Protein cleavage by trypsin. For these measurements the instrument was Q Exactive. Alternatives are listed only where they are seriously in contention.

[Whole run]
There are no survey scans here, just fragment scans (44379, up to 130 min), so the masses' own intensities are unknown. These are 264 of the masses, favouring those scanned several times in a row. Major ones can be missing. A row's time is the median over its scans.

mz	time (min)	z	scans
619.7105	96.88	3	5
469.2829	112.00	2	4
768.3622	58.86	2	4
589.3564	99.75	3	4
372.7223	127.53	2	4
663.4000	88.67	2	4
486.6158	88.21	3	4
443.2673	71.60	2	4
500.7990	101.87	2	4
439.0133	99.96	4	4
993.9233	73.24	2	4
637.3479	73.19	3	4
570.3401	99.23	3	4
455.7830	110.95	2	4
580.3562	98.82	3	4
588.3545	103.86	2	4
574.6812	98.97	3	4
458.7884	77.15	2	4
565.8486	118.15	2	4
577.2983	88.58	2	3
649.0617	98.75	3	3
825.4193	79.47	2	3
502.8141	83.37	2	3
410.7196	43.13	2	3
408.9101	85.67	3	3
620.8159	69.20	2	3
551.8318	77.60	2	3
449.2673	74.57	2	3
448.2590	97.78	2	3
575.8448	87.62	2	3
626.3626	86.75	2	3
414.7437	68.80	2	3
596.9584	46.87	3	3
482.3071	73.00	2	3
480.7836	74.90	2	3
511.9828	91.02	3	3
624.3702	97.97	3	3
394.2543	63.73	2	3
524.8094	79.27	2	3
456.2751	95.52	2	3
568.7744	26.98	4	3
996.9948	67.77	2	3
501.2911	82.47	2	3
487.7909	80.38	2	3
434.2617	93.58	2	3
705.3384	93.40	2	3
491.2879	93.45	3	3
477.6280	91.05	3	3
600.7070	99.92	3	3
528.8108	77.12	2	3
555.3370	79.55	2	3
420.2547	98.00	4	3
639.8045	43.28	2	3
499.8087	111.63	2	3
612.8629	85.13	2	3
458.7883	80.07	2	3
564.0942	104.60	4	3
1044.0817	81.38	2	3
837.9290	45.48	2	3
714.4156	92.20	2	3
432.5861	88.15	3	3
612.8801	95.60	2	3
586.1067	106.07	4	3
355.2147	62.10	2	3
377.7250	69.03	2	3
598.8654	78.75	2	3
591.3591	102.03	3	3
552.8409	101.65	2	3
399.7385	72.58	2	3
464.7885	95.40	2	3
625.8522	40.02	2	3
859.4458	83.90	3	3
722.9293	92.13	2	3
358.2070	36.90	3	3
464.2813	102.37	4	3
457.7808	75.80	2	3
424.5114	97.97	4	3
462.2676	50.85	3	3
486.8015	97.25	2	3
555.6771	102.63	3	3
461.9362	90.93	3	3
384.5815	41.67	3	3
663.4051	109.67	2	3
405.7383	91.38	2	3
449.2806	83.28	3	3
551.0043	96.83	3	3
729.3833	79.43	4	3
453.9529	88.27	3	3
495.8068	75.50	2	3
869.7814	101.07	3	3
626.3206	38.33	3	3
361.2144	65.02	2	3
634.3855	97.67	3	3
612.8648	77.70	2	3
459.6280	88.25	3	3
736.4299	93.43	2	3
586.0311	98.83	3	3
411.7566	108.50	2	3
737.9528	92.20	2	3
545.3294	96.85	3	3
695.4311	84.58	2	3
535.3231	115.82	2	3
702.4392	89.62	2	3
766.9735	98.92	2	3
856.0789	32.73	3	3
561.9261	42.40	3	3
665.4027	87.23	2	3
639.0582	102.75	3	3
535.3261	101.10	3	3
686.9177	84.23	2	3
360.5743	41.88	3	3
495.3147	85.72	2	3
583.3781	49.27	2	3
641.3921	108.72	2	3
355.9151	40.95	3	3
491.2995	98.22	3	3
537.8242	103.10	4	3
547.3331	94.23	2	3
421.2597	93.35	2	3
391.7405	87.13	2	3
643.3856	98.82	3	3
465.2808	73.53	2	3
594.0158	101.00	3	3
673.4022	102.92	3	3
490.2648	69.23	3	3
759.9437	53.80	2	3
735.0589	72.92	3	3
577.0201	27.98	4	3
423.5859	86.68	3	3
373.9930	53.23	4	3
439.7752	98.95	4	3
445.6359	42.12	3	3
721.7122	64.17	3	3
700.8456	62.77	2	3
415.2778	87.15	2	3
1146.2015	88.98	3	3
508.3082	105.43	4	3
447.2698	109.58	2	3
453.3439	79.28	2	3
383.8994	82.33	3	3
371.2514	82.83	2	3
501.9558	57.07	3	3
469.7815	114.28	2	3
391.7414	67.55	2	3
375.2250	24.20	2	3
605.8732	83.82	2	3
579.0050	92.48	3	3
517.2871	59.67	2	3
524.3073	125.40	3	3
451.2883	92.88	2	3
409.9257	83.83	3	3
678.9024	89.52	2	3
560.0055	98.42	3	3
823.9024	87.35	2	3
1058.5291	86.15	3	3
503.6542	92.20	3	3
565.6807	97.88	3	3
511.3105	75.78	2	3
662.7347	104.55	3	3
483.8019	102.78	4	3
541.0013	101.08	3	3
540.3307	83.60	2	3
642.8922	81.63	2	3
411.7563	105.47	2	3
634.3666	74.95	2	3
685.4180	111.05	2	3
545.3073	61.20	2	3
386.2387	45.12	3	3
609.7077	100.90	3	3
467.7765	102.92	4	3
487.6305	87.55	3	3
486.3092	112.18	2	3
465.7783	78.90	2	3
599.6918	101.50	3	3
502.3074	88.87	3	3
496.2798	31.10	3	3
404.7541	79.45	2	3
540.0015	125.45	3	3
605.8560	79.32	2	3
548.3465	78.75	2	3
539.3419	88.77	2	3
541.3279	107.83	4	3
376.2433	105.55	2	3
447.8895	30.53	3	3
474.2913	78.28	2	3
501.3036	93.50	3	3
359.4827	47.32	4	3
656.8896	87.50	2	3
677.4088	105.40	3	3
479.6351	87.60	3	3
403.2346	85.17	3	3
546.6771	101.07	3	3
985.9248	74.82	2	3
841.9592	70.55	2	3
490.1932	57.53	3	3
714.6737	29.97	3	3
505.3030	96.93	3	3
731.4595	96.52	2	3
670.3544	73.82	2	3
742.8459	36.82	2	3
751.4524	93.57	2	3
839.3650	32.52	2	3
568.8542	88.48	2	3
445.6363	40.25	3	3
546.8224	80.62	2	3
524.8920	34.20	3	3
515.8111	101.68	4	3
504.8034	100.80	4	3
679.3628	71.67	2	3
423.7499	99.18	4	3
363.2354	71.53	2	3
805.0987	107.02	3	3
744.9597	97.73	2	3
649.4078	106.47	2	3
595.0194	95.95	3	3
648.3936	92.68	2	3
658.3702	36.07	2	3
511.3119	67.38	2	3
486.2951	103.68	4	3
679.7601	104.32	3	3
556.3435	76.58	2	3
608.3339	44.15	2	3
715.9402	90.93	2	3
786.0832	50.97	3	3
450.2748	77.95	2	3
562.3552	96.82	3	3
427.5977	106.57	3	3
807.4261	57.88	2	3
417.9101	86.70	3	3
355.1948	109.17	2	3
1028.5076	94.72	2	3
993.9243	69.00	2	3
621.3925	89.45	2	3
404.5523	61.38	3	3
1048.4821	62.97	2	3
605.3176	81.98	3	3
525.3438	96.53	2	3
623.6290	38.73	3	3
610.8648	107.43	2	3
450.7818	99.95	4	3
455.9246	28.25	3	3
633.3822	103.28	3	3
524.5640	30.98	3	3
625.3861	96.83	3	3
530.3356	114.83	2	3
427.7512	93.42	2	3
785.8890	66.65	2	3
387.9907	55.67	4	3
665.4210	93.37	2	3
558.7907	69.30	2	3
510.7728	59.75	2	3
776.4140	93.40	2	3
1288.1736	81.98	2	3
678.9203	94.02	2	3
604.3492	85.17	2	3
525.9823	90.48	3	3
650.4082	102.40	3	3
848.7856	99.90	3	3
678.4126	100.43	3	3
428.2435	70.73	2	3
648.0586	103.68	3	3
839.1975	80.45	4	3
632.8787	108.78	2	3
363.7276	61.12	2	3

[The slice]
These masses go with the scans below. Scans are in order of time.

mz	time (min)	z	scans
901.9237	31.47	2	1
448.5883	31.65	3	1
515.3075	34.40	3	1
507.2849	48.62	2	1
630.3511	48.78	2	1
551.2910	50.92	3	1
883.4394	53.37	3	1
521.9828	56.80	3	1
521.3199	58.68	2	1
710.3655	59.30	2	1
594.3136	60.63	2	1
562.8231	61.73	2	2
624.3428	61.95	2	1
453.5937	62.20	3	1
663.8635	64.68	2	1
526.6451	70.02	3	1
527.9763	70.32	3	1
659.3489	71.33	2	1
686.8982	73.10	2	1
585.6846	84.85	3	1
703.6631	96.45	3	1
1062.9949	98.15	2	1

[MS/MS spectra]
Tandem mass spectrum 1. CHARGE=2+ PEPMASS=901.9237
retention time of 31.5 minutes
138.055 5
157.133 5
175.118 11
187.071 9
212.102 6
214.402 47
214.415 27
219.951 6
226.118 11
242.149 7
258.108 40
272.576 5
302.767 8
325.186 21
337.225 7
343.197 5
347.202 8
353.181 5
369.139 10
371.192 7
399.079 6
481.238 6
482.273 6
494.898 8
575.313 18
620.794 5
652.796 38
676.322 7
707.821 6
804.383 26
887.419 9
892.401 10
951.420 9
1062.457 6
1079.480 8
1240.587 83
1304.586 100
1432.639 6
Top candidate: EGALQPQQM(ox)GGDVETAR (almost certain)
Peak annotations: y1 (175.12), b2 (187.07), internal QP (226.12), internal LQ (242.15), b3 (258.11), a4 (343.20), y3 (347.20), b4-18 (353.18), b4 (371.19), b5-18 (481.24), y5 (575.31), y12-64^2+ (620.79), y12^2+ (652.80), y13-18^2+ (707.82), y8 (804.38), y9-64 (887.42), y9 (951.42), y10-17 (1062.46), y10 (1079.48), y12-64 (1240.59), y12 (1304.59), y13 (1432.64)

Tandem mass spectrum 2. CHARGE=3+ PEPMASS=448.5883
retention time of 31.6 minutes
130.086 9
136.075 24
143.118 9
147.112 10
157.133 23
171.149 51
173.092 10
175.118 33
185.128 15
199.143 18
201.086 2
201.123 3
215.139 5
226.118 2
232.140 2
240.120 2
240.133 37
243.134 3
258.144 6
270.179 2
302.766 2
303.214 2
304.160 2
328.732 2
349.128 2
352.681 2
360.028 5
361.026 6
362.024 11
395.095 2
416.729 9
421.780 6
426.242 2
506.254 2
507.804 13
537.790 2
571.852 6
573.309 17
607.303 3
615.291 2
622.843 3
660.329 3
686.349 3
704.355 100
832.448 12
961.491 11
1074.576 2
Top candidate: VVALEKPTTTER (almost certain)
Peak annotations: internal AL-28 (157.13), a2 (171.15), y1 (175.12), internal AL (185.13), b2 (199.14), internal LE-28 (215.14), internal EK-18 (240.13), internal LE (243.13), internal EK (258.14), b3 (270.18), y2 (304.16), y6^2+ (352.68), y7^2+ (416.73), y4 (506.25), y9^2+ (537.79), y10^2+ (573.31), y5 (607.30), y11^2+ (622.84), y6-18 (686.35), y6 (704.36), y7 (832.45), y8 (961.49), y9 (1074.58)

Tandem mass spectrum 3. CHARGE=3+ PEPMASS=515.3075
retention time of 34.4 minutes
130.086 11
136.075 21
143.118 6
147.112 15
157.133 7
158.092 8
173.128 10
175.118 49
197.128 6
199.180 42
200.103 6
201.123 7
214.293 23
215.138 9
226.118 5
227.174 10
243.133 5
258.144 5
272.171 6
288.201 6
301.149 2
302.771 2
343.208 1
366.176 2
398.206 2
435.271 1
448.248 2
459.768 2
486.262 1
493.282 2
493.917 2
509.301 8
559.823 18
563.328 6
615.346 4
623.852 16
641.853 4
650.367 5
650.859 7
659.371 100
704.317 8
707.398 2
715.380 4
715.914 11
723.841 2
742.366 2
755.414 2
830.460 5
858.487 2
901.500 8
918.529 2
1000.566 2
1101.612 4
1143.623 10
Top candidate: LIAQTVAGARPYKR (almost certain)
Peak annotations: imm. Y (136.08), y1-17 (158.09), internal TV-28 (173.13), y1 (175.12), a2 (199.18), internal AQ (200.10), internal TV (201.12), b2 (227.17), internal AQT (301.15), y8^2+ (459.77), y9^2+ (509.30), y10^2+ (559.82), y4 (563.33), y11^2+ (623.85), y12-18^2+ (650.37), y12-17^2+ (650.86), y12^2+ (659.37), y13-17^2+ (707.40), y13^2+ (715.91), y7-17 (830.46), y8-17 (901.50), y8 (918.53), y9-17 (1000.57), y10-17 (1101.61)

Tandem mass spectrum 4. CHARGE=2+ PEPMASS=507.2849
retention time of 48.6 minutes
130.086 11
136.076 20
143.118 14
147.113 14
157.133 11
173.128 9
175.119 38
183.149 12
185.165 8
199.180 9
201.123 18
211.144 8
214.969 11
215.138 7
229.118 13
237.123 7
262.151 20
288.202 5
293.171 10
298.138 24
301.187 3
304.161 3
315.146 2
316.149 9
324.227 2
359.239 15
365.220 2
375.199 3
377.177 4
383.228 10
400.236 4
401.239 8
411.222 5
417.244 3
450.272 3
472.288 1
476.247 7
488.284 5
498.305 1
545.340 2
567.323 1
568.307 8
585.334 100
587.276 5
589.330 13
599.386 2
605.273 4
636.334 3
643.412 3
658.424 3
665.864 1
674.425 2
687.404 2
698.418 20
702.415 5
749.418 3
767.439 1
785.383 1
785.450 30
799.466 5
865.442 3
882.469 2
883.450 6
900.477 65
Top candidate: LDSLPEAIR (almost certain)
Peak annotations: y1 (175.12), internal LP-28 (183.15), a2 (201.12), internal LP (211.14), b2 (229.12), y2 (288.20), y5^2+ (293.17), b3-18 (298.14), b3 (316.15), y3 (359.24), b4-18 (411.22), y4 (488.28), y5-18 (567.32), y5-17 (568.31), y5 (585.33), y6 (698.42), y7-18 (767.44), y7 (785.45), y8-18 (882.47), y8-17 (883.45), y8 (900.48)

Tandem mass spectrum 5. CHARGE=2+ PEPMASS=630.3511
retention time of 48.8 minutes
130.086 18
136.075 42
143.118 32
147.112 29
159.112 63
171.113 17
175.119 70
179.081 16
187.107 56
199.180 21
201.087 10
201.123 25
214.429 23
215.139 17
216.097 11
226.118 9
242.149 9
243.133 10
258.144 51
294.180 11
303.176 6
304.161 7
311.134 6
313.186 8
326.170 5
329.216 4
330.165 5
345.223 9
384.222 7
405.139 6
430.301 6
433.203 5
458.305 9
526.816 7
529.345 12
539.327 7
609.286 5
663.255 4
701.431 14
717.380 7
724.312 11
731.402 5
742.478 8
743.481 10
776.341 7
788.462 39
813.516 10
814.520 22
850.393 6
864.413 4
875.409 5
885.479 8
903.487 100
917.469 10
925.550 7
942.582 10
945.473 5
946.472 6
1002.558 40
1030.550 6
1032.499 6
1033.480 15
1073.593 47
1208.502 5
Top candidate: SVAVDSATAIVAR (almost certain)
Peak annotations: internal VA-28 (143.12), a2 (159.11), internal VA (171.11), y1 (175.12), b2 (187.11), b3 (258.14), y3 (345.22), y4 (458.31), y5 (529.35), y7 (701.43), y8 (788.46), y9-18 (885.48), y9 (903.49), y10 (1002.56), y11 (1073.59)

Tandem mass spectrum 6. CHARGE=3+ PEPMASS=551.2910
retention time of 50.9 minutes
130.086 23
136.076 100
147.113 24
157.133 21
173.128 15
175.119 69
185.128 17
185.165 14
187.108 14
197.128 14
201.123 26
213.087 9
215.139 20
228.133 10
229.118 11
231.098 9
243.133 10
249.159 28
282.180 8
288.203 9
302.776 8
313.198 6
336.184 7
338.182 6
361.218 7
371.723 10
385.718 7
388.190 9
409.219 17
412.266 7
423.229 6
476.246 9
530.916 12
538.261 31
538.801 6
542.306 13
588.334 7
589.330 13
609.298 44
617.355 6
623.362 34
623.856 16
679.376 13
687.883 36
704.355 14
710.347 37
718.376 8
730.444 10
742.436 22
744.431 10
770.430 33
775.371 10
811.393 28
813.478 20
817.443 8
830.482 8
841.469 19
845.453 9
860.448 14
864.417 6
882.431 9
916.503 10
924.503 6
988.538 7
Top candidate: no confident match

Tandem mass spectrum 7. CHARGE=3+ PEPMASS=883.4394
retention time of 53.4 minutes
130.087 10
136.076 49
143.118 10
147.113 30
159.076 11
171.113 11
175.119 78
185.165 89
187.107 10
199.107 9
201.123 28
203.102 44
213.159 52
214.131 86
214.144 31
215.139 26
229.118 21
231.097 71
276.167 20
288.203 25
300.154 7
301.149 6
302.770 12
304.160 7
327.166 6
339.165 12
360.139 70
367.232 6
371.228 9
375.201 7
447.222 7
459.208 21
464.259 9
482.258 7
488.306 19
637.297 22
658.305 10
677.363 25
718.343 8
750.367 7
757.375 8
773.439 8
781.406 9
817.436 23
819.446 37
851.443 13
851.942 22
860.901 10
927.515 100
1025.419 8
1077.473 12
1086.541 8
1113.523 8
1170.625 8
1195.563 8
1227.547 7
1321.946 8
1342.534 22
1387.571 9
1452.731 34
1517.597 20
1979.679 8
Top candidate: TEEVQAVYKM(ox)PADNQPGDAVVELK via the M+1 peak (highly likely)
Peak annotations: y1-17 (130.09), imm. Y (136.08), y1 (147.11), a2 (203.10), b2 (231.10), b3 (360.14), y3-18 (371.23), b4 (459.21), y9^2+ (464.26), y4 (488.31), b6 (658.31), b7 (757.38), y7 (773.44), b15^2+ (860.90), y9 (927.52), y20-17^2+ (1086.54), b10 (1195.56), y14 (1452.73)

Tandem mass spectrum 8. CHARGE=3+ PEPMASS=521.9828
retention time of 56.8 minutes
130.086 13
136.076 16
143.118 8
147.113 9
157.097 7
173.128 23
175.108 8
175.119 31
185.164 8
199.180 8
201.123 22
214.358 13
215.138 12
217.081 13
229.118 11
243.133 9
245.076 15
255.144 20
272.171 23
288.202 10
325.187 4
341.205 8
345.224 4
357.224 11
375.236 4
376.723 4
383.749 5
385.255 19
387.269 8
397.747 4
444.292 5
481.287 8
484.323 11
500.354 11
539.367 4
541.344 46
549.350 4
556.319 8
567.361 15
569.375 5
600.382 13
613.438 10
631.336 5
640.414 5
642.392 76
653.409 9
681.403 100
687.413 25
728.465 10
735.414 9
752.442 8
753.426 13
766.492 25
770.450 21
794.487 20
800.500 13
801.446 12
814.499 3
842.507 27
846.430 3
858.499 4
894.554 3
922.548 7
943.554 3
Top candidate: TVRPLNIQTGVLPR (almost certain)
Peak annotations: internal GV (157.10), a2 (173.13), y1 (175.12), b2 (201.12), y2-17 (255.14), y2 (272.17), internal PLN (325.19), b6^2+ (341.21), b3 (357.22), y7-18^2+ (376.72), y3 (385.26), b7^2+ (397.75), internal RPLN (481.29), y4 (484.32), a5 (539.37), y5 (541.34), b5-18 (549.35), b5 (567.36), y6 (642.39), a6 (653.41), b6 (681.40), y7-18 (752.44), y7-17 (753.43), a7 (766.49), y7 (770.45), b7 (794.49), a8 (894.55), b8 (922.55)
Further peaks fit a co-eluting peptide: TTNDLLLVR [z=2] - y3 (387.27), y4 (500.35), y5 (613.44), y6 (728.47), y7 (842.51), y8 (943.55)

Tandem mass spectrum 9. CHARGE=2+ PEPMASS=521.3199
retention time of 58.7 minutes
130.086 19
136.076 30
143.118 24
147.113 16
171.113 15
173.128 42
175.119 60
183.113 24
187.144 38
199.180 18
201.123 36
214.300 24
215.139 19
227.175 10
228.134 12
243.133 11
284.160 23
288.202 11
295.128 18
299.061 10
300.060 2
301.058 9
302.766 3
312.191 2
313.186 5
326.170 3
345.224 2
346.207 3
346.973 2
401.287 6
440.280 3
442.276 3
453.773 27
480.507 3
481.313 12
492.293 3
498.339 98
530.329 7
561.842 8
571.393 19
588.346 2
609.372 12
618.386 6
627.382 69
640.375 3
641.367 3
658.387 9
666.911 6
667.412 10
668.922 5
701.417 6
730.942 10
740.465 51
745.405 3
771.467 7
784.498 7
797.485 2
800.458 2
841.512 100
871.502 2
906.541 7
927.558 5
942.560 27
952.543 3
Top candidate: VTTIEPLLR (almost certain)
Peak annotations: a2 (173.13), y1 (175.12), b2-18 (183.11), internal TI-28 (187.14), internal LL-28 (199.18), b2 (201.12), internal TI (215.14), internal LL (227.18), internal IE (243.13), b3-18 (284.16), y2 (288.20), y3 (401.29), y4-17 (481.31), y4 (498.34), y5-18 (609.37), y5 (627.38), y6 (740.47), y7 (841.51), y8 (942.56)

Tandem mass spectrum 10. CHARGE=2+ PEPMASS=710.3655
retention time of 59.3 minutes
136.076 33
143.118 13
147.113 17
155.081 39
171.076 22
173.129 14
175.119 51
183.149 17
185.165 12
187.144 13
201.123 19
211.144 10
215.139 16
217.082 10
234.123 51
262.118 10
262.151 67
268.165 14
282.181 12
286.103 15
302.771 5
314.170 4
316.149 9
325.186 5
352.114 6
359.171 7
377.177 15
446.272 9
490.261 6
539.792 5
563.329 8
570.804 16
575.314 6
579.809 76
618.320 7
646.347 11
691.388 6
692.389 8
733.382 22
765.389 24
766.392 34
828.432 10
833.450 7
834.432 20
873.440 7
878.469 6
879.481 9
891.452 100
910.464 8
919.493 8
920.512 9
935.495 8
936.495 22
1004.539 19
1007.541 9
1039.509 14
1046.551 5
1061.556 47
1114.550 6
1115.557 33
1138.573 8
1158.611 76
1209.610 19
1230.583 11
Top candidate: NFPGIGTSAESLAR (almost certain)
Peak annotations: internal PG (155.08), internal SL-28 (173.13), y1 (175.12), internal SL (201.12), internal ES (217.08), a2 (234.12), b2 (262.12), internal PGI (268.17), internal PGIG (325.19), b3 (359.17), y4 (446.27), y12-18^2+ (570.80), y5 (575.31), y12^2+ (579.81), y6 (646.35), y7 (733.38), y8 (834.43), y9-18 (873.44), y9 (891.45), y10 (1004.54), y11 (1061.56), y12 (1158.61)

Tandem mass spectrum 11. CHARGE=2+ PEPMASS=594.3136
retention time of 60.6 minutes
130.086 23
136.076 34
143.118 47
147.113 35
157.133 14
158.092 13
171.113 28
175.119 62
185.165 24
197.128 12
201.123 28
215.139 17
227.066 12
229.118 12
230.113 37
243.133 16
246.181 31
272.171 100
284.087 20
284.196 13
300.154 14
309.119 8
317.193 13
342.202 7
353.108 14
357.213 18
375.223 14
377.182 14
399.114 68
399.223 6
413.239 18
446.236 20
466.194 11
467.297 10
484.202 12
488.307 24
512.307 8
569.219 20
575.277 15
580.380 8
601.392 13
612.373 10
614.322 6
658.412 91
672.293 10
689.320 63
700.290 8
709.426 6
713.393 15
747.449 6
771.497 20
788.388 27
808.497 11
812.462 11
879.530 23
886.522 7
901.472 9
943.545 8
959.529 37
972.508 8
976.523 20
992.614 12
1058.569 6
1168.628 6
Top candidate: EDGDLGLLEVK (almost certain)
Peak annotations: y1-17 (130.09), y1 (147.11), b2-18 (227.07), y2 (246.18), b3-18 (284.09), internal LGL (284.20), internal LEV (342.20), y3-18 (357.21), y3 (375.22), b4-18 (399.11), internal DLGL (399.22), internal GLLE (413.24), y4 (488.31), b6-18 (569.22), y5 (601.39), y6 (658.41), y7 (771.50), y8 (886.52), y9 (943.55), y10 (1058.57)

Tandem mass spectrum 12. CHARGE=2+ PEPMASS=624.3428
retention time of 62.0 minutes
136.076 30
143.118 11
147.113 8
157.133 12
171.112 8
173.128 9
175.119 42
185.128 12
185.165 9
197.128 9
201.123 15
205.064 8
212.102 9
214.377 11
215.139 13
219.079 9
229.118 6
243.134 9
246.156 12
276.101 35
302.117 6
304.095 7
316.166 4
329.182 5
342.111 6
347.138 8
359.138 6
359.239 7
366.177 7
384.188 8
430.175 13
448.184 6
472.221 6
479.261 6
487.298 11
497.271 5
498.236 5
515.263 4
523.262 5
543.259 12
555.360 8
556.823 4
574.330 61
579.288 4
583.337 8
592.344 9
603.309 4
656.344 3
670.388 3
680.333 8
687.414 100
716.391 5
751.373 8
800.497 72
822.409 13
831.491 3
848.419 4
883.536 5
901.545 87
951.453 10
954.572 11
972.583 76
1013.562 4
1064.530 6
Top candidate: AGM(ox)ATILSQLAR (almost certain)
Peak annotations: internal LA-28 (157.13), internal LS-28 (173.13), y1 (175.12), internal LA (185.13), internal TI-18 (197.13), internal LS (201.12), internal GM(ox) (205.06), b3-64 (212.10), internal TI (215.14), internal M(ox)A (219.08), y2 (246.16), b3 (276.10), internal LSQ (329.18), b4 (347.14), y3 (359.24), b5-64 (384.19), b5-18 (430.18), b5 (448.18), y4 (487.30), b6-64 (497.27), b6-18 (543.26), y5 (574.33), prec-64^2+ (592.34), b7-18 (656.34), y6-17 (670.39), y6 (687.41), y7 (800.50), y8-18 (883.54), y8 (901.55), y9-18 (954.57), y9 (972.58)

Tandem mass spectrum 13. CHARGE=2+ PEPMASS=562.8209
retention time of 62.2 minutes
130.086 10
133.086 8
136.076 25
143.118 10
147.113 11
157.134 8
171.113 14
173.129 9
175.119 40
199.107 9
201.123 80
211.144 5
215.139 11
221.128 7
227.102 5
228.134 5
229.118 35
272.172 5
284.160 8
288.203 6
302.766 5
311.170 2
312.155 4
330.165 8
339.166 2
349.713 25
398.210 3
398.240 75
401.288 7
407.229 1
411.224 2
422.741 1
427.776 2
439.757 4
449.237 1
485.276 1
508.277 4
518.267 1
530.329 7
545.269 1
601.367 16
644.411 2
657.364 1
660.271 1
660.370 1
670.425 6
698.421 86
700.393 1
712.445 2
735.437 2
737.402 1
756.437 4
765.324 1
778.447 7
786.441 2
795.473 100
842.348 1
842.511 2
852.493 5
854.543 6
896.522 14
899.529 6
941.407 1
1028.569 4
Top candidate: DLTPPAEILR (almost certain)
Peak annotations: internal TP-28 (171.11), y1 (175.12), internal TP (199.11), a2 (201.12), internal LT (215.14), b2 (229.12), y2 (288.20), b3-18 (312.16), b3 (330.17), y6^2+ (349.71), y7^2+ (398.24), y3 (401.29), internal PAEI (411.22), y8-18^2+ (439.76), internal PPAEI (508.28), y4 (530.33), y5 (601.37), y6 (698.42), y7-17 (778.45), y7 (795.47), y8 (896.52)

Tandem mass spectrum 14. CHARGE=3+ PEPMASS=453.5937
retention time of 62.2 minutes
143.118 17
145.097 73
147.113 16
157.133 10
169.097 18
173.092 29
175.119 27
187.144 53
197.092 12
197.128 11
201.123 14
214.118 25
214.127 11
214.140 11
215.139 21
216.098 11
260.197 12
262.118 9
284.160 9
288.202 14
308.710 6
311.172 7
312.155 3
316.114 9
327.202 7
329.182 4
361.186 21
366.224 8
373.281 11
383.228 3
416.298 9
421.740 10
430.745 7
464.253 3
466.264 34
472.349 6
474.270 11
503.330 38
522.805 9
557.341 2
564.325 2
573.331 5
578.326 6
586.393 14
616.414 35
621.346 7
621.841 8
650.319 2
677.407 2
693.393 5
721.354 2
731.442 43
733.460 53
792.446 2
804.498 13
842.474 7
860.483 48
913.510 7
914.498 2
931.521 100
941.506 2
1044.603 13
Top candidate: VNTLAEDLSKLR (almost certain)
Peak annotations: y1 (175.12), internal TL-28 (187.14), b2-17 (197.09), internal TL-18 (197.13), internal LS (201.12), b2 (214.12), internal TL (215.14), internal NT (216.10), y2 (288.20), y5^2+ (308.71), internal NTL-18 (311.17), internal AED (316.11), internal NTL (329.18), y6^2+ (366.22), y3 (416.30), y7-18^2+ (421.74), y7^2+ (430.75), y8^2+ (466.26), y4 (503.33), y9^2+ (522.81), y10-18^2+ (564.33), y10^2+ (573.33), y5 (616.41), y11-18^2+ (621.35), y11-17^2+ (621.84), y6 (731.44), y7-18 (842.47), y7 (860.48), y8-18 (913.51), y8-17 (914.50), y8 (931.52), y9 (1044.60)

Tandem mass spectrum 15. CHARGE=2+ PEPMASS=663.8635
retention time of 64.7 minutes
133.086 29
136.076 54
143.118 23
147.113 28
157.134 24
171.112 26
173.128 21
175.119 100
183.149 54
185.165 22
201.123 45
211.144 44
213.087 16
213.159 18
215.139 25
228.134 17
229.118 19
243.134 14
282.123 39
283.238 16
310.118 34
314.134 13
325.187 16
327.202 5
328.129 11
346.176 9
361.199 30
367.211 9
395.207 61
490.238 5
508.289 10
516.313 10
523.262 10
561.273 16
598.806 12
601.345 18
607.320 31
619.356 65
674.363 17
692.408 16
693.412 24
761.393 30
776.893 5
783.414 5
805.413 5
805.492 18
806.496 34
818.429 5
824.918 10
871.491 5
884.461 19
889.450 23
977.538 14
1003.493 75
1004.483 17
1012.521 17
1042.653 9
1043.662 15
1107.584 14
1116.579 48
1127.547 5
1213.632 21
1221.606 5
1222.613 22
Top candidate: IPLNQSLAEWR (almost certain)
Peak annotations: y1 (175.12), a2 (183.15), b2 (211.14), internal PLN (325.19), y2 (361.20), y3 (490.24), y4 (561.27), y10-17^2+ (598.81), y10^2+ (607.32), y5 (674.36), y6 (761.39), y7 (889.45), y8 (1003.49), y9 (1116.58), y10 (1213.63)

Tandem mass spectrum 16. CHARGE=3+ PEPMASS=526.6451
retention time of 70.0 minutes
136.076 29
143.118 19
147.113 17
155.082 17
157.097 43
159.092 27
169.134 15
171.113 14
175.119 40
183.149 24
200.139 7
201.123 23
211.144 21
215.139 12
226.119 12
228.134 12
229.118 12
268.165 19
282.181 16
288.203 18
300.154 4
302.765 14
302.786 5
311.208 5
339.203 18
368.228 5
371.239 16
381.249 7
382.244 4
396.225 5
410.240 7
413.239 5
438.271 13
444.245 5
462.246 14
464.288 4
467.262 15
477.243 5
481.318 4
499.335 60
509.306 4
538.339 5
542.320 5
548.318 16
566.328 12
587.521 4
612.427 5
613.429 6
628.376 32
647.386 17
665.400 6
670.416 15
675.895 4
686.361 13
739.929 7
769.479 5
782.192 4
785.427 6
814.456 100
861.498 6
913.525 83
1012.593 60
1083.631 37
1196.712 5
Top candidate: VGAGPLAVVWEPVRK (almost certain)
Peak annotations: internal AV-28 (143.12), y1 (147.11), internal GP (155.08), b2 (157.10), imm. W (159.09), internal AV (171.11), internal PL-28 (183.15), a3 (200.14), internal PL (211.14), internal AGP (226.12), b3 (228.13), internal GPL (268.17), internal PLA (282.18), internal AGPL (339.20), internal PLAV (381.25), y4 (499.34), a7 (538.34), y9^2+ (542.32), b7-18 (548.32), b7 (566.33), y5 (628.38), y11^2+ (647.39), b8 (665.40), y12^2+ (675.90), y14^2+ (739.93), y6 (814.46), y7 (913.53), y8 (1012.59), y9 (1083.63), y10 (1196.71)

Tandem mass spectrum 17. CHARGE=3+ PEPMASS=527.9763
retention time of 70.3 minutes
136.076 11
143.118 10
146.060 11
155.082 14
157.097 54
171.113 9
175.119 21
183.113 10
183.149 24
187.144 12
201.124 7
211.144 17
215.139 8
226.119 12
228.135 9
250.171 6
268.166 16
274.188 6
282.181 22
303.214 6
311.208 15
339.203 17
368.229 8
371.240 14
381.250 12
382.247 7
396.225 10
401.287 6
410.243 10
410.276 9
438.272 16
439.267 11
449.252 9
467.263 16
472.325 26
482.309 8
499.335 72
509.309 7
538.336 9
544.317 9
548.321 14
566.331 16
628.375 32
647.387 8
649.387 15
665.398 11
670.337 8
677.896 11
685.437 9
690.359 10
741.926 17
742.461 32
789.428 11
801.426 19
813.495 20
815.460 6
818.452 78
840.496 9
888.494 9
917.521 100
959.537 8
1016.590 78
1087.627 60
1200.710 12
Relative to scan 16, the neutral mass is about 3.99 Da heavier. Shared peaks include scan 16's b2, b3, b7, b8, y4 and y5. Shifted by that mass, divided by the ion's charge: scan 16's y6 to 818.45, y7 to 917.52, y8 to 1016.59, y9 to 1087.63, y9^2+ to 544.32.
Top candidate: VGAGPLAVVW(kyn)EPVRK (highly likely)
Peak annotations: internal AV-28 (143.12), internal GP (155.08), b2 (157.10), internal AV (171.11), internal PL-28 (183.15), internal PL (211.14), internal AGP (226.12), b3 (228.14), y4^2+ (250.17), internal GPL (268.17), internal PLA (282.18), y2 (303.21), internal AGPL (339.20), internal PLAV (381.25), y4-17 (482.31), y4 (499.34), a7 (538.34), y9^2+ (544.32), b7-18 (548.32), b7 (566.33), y5 (628.38), b8-18 (647.39), y11^2+ (649.39), b8 (665.40), y12^2+ (677.90), y14^2+ (741.93), y6-17 (801.43), y6 (818.45), y7 (917.52), y8 (1016.59), y9 (1087.63), y10 (1200.71)

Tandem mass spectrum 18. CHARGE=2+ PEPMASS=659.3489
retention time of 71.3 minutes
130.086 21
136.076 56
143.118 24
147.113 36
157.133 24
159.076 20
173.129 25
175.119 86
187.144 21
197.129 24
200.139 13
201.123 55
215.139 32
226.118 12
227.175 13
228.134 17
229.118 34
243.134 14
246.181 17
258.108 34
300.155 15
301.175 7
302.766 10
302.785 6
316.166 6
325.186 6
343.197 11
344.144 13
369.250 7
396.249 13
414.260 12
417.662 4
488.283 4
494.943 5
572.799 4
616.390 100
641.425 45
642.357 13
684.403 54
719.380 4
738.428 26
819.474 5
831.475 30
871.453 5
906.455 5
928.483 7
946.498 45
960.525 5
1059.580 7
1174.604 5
Top candidate: AADIDFPVLAER via the M+1 peak (almost certain)
Peak annotations: y1 (175.12), b3 (258.11), internal ADI (300.16), internal DID (344.14), y4 (488.28), y6 (684.40), y7 (831.48), y8-18 (928.48), y8 (946.50), y9 (1059.58), y10 (1174.60)

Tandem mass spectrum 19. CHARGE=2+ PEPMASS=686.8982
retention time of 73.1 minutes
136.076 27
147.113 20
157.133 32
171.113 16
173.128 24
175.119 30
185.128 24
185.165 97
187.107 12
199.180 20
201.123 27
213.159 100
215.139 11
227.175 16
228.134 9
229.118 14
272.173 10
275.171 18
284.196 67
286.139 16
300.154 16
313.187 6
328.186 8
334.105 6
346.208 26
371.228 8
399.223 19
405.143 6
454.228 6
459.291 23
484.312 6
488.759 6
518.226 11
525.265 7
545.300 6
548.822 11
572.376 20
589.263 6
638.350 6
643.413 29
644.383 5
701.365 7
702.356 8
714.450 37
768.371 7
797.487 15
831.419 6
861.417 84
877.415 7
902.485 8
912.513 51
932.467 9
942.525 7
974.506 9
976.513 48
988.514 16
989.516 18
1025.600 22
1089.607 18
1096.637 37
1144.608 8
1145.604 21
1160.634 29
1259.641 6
Top candidate: VLALDM(ox)AALLAGAK (almost certain)
Peak annotations: y1 (147.11), internal LA-28 (157.13), internal LA (185.13), a2 (185.17), internal LL-28 (199.18), y2-17 (201.12), b2 (213.16), internal LL (227.18), internal LD (229.12), y3 (275.17), b3 (284.20), internal ALD (300.15), internal LAGA (313.19), internal DM(ox)A (334.11), y4 (346.21), internal DM(ox)AA (405.14), y5 (459.29), y10^2+ (488.76), y11^2+ (545.30), y6 (572.38), y7 (643.41), y8 (714.45), y9-64 (797.49), y10-64 (912.51), y10 (976.51), y11-64 (1025.60), y12-64 (1096.64), y12 (1160.63)

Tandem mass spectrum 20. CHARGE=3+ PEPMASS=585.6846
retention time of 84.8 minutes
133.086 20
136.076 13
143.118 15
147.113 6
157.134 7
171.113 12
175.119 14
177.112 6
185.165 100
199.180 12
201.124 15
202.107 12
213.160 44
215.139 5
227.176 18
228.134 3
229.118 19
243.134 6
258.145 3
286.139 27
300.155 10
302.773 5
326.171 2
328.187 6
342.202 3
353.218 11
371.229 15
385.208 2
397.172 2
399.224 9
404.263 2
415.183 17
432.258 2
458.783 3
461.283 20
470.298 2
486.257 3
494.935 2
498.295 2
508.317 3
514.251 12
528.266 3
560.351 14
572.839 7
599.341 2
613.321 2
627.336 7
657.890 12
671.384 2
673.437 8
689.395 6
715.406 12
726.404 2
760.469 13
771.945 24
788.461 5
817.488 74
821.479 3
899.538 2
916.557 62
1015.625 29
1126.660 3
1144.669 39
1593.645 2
Top candidate: LVLDGIEVVGSLVGTRK (almost certain)
Peak annotations: internal GI-28 (143.12), y1 (147.11), internal GI (171.11), a2 (185.17), internal SL (201.12), b2 (213.16), internal IE-28 (215.14), internal LD (229.12), internal IE (243.13), internal GSL (258.15), internal LDG (286.14), internal GIE (300.16), internal VLD (328.19), internal IEV (342.20), internal LVGT (371.23), internal VLDG (385.21), internal LDGI (399.22), y3 (404.26), internal DGIE (415.18), y9^2+ (458.78), y4 (461.28), a5 (470.30), b5 (498.30), y10^2+ (508.32), y5 (560.35), y11^2+ (572.84), y13^2+ (657.89), y6 (673.44), y14^2+ (715.41), y7 (760.47), y15^2+ (771.95), y8 (817.49), y16^2+ (821.48), y9-17 (899.54), y9 (916.56), y10 (1015.63), y11-18 (1126.66), y11 (1144.67)

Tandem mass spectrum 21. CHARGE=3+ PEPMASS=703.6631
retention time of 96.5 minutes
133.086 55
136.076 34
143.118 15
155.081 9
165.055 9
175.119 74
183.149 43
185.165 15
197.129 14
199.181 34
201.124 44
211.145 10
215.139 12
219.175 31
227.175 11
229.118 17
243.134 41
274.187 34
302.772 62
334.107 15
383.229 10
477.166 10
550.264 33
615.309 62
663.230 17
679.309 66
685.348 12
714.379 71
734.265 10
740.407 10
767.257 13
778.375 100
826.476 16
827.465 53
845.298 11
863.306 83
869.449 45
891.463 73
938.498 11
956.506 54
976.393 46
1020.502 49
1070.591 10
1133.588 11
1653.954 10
Top candidate: ADM(ox)VDDAELLELVEM(ox)EVR (almost certain)
Peak annotations: y1 (175.12), internal LL-28 (199.18), internal VE-28 (201.12), internal EL-28 (215.14), internal LL (227.18), internal VE (229.12), internal EL (243.13), y2 (274.19), b3 (334.11), internal DM(ox)VD (477.17), y4 (550.26), y5-64 (615.31), b6 (663.23), y5 (679.31), y6-64 (714.38), b7 (734.27), y6 (778.38), y7-64 (827.47), b8-18 (845.30), b8 (863.31), y7 (891.46), y8-64 (956.51), b9 (976.39), y8 (1020.50), y9 (1133.59)

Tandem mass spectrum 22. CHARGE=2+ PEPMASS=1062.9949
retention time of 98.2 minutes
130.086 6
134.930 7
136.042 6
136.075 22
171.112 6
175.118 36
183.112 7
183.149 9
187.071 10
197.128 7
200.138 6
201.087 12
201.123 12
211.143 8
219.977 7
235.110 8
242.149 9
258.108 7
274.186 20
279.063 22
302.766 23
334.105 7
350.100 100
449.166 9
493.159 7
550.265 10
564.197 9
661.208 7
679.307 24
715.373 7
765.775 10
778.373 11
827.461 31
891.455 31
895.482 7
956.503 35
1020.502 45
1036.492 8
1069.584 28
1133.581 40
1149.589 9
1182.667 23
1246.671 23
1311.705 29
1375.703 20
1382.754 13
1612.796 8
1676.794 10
Compared with scan 21, the neutral mass is about 16.01 Da heavier. Recurring here: that scan's y1, y2, y4, y5, y6, y7, y8 and y9.
Top candidate: ADM(diox)VDDAELLELVEM(ox)EVR (highly likely)
Peak annotations: y1 (175.12), b2 (187.07), internal AE (201.09), y2 (274.19), internal DM(diox) (279.06), b3 (350.10), b4 (449.17), internal DM(diox)VD (493.16), y4 (550.27), b5 (564.20), b6-18 (661.21), y5 (679.31), y12-17^2+ (715.37), y6 (778.37), y7-64 (827.46), y7 (891.46), y8-64 (956.50), y8 (1020.50), y9-64 (1069.58), y9 (1133.58), y10-64 (1182.67), y10 (1246.67), y11-64 (1311.71), y11 (1375.70), y12-64 (1382.75), y14-64 (1612.80), y14 (1676.79)

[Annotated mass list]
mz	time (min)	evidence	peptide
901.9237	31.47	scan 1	EGALQPQQM(ox)GGDVETAR
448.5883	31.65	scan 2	VVALEKPTTTER
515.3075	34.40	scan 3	LIAQTVAGARPYKR
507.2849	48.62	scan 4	LDSLPEAIR
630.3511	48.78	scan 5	SVAVDSATAIVAR
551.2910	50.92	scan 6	not assigned
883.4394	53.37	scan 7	TEEVQAVYKM(ox)PADNQPGDAVVELK via the M+1 peak
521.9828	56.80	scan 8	TVRPLNIQTGVLPR
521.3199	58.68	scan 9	VTTIEPLLR
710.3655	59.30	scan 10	NFPGIGTSAESLAR
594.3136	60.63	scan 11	EDGDLGLLEVK
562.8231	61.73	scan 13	DLTPPAEILR
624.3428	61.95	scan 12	AGM(ox)ATILSQLAR
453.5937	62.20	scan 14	VNTLAEDLSKLR
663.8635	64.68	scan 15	IPLNQSLAEWR
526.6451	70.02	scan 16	VGAGPLAVVWEPVRK
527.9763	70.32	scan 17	VGAGPLAVVW(kyn)EPVRK
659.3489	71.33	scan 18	AADIDFPVLAER via the M+1 peak
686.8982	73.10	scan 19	VLALDM(ox)AALLAGAK
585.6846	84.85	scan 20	LVLDGIEVVGSLVGTRK
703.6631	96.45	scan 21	ADM(ox)VDDAELLELVEM(ox)EVR
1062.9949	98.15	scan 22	ADM(diox)VDDAELLELVEM(ox)EVR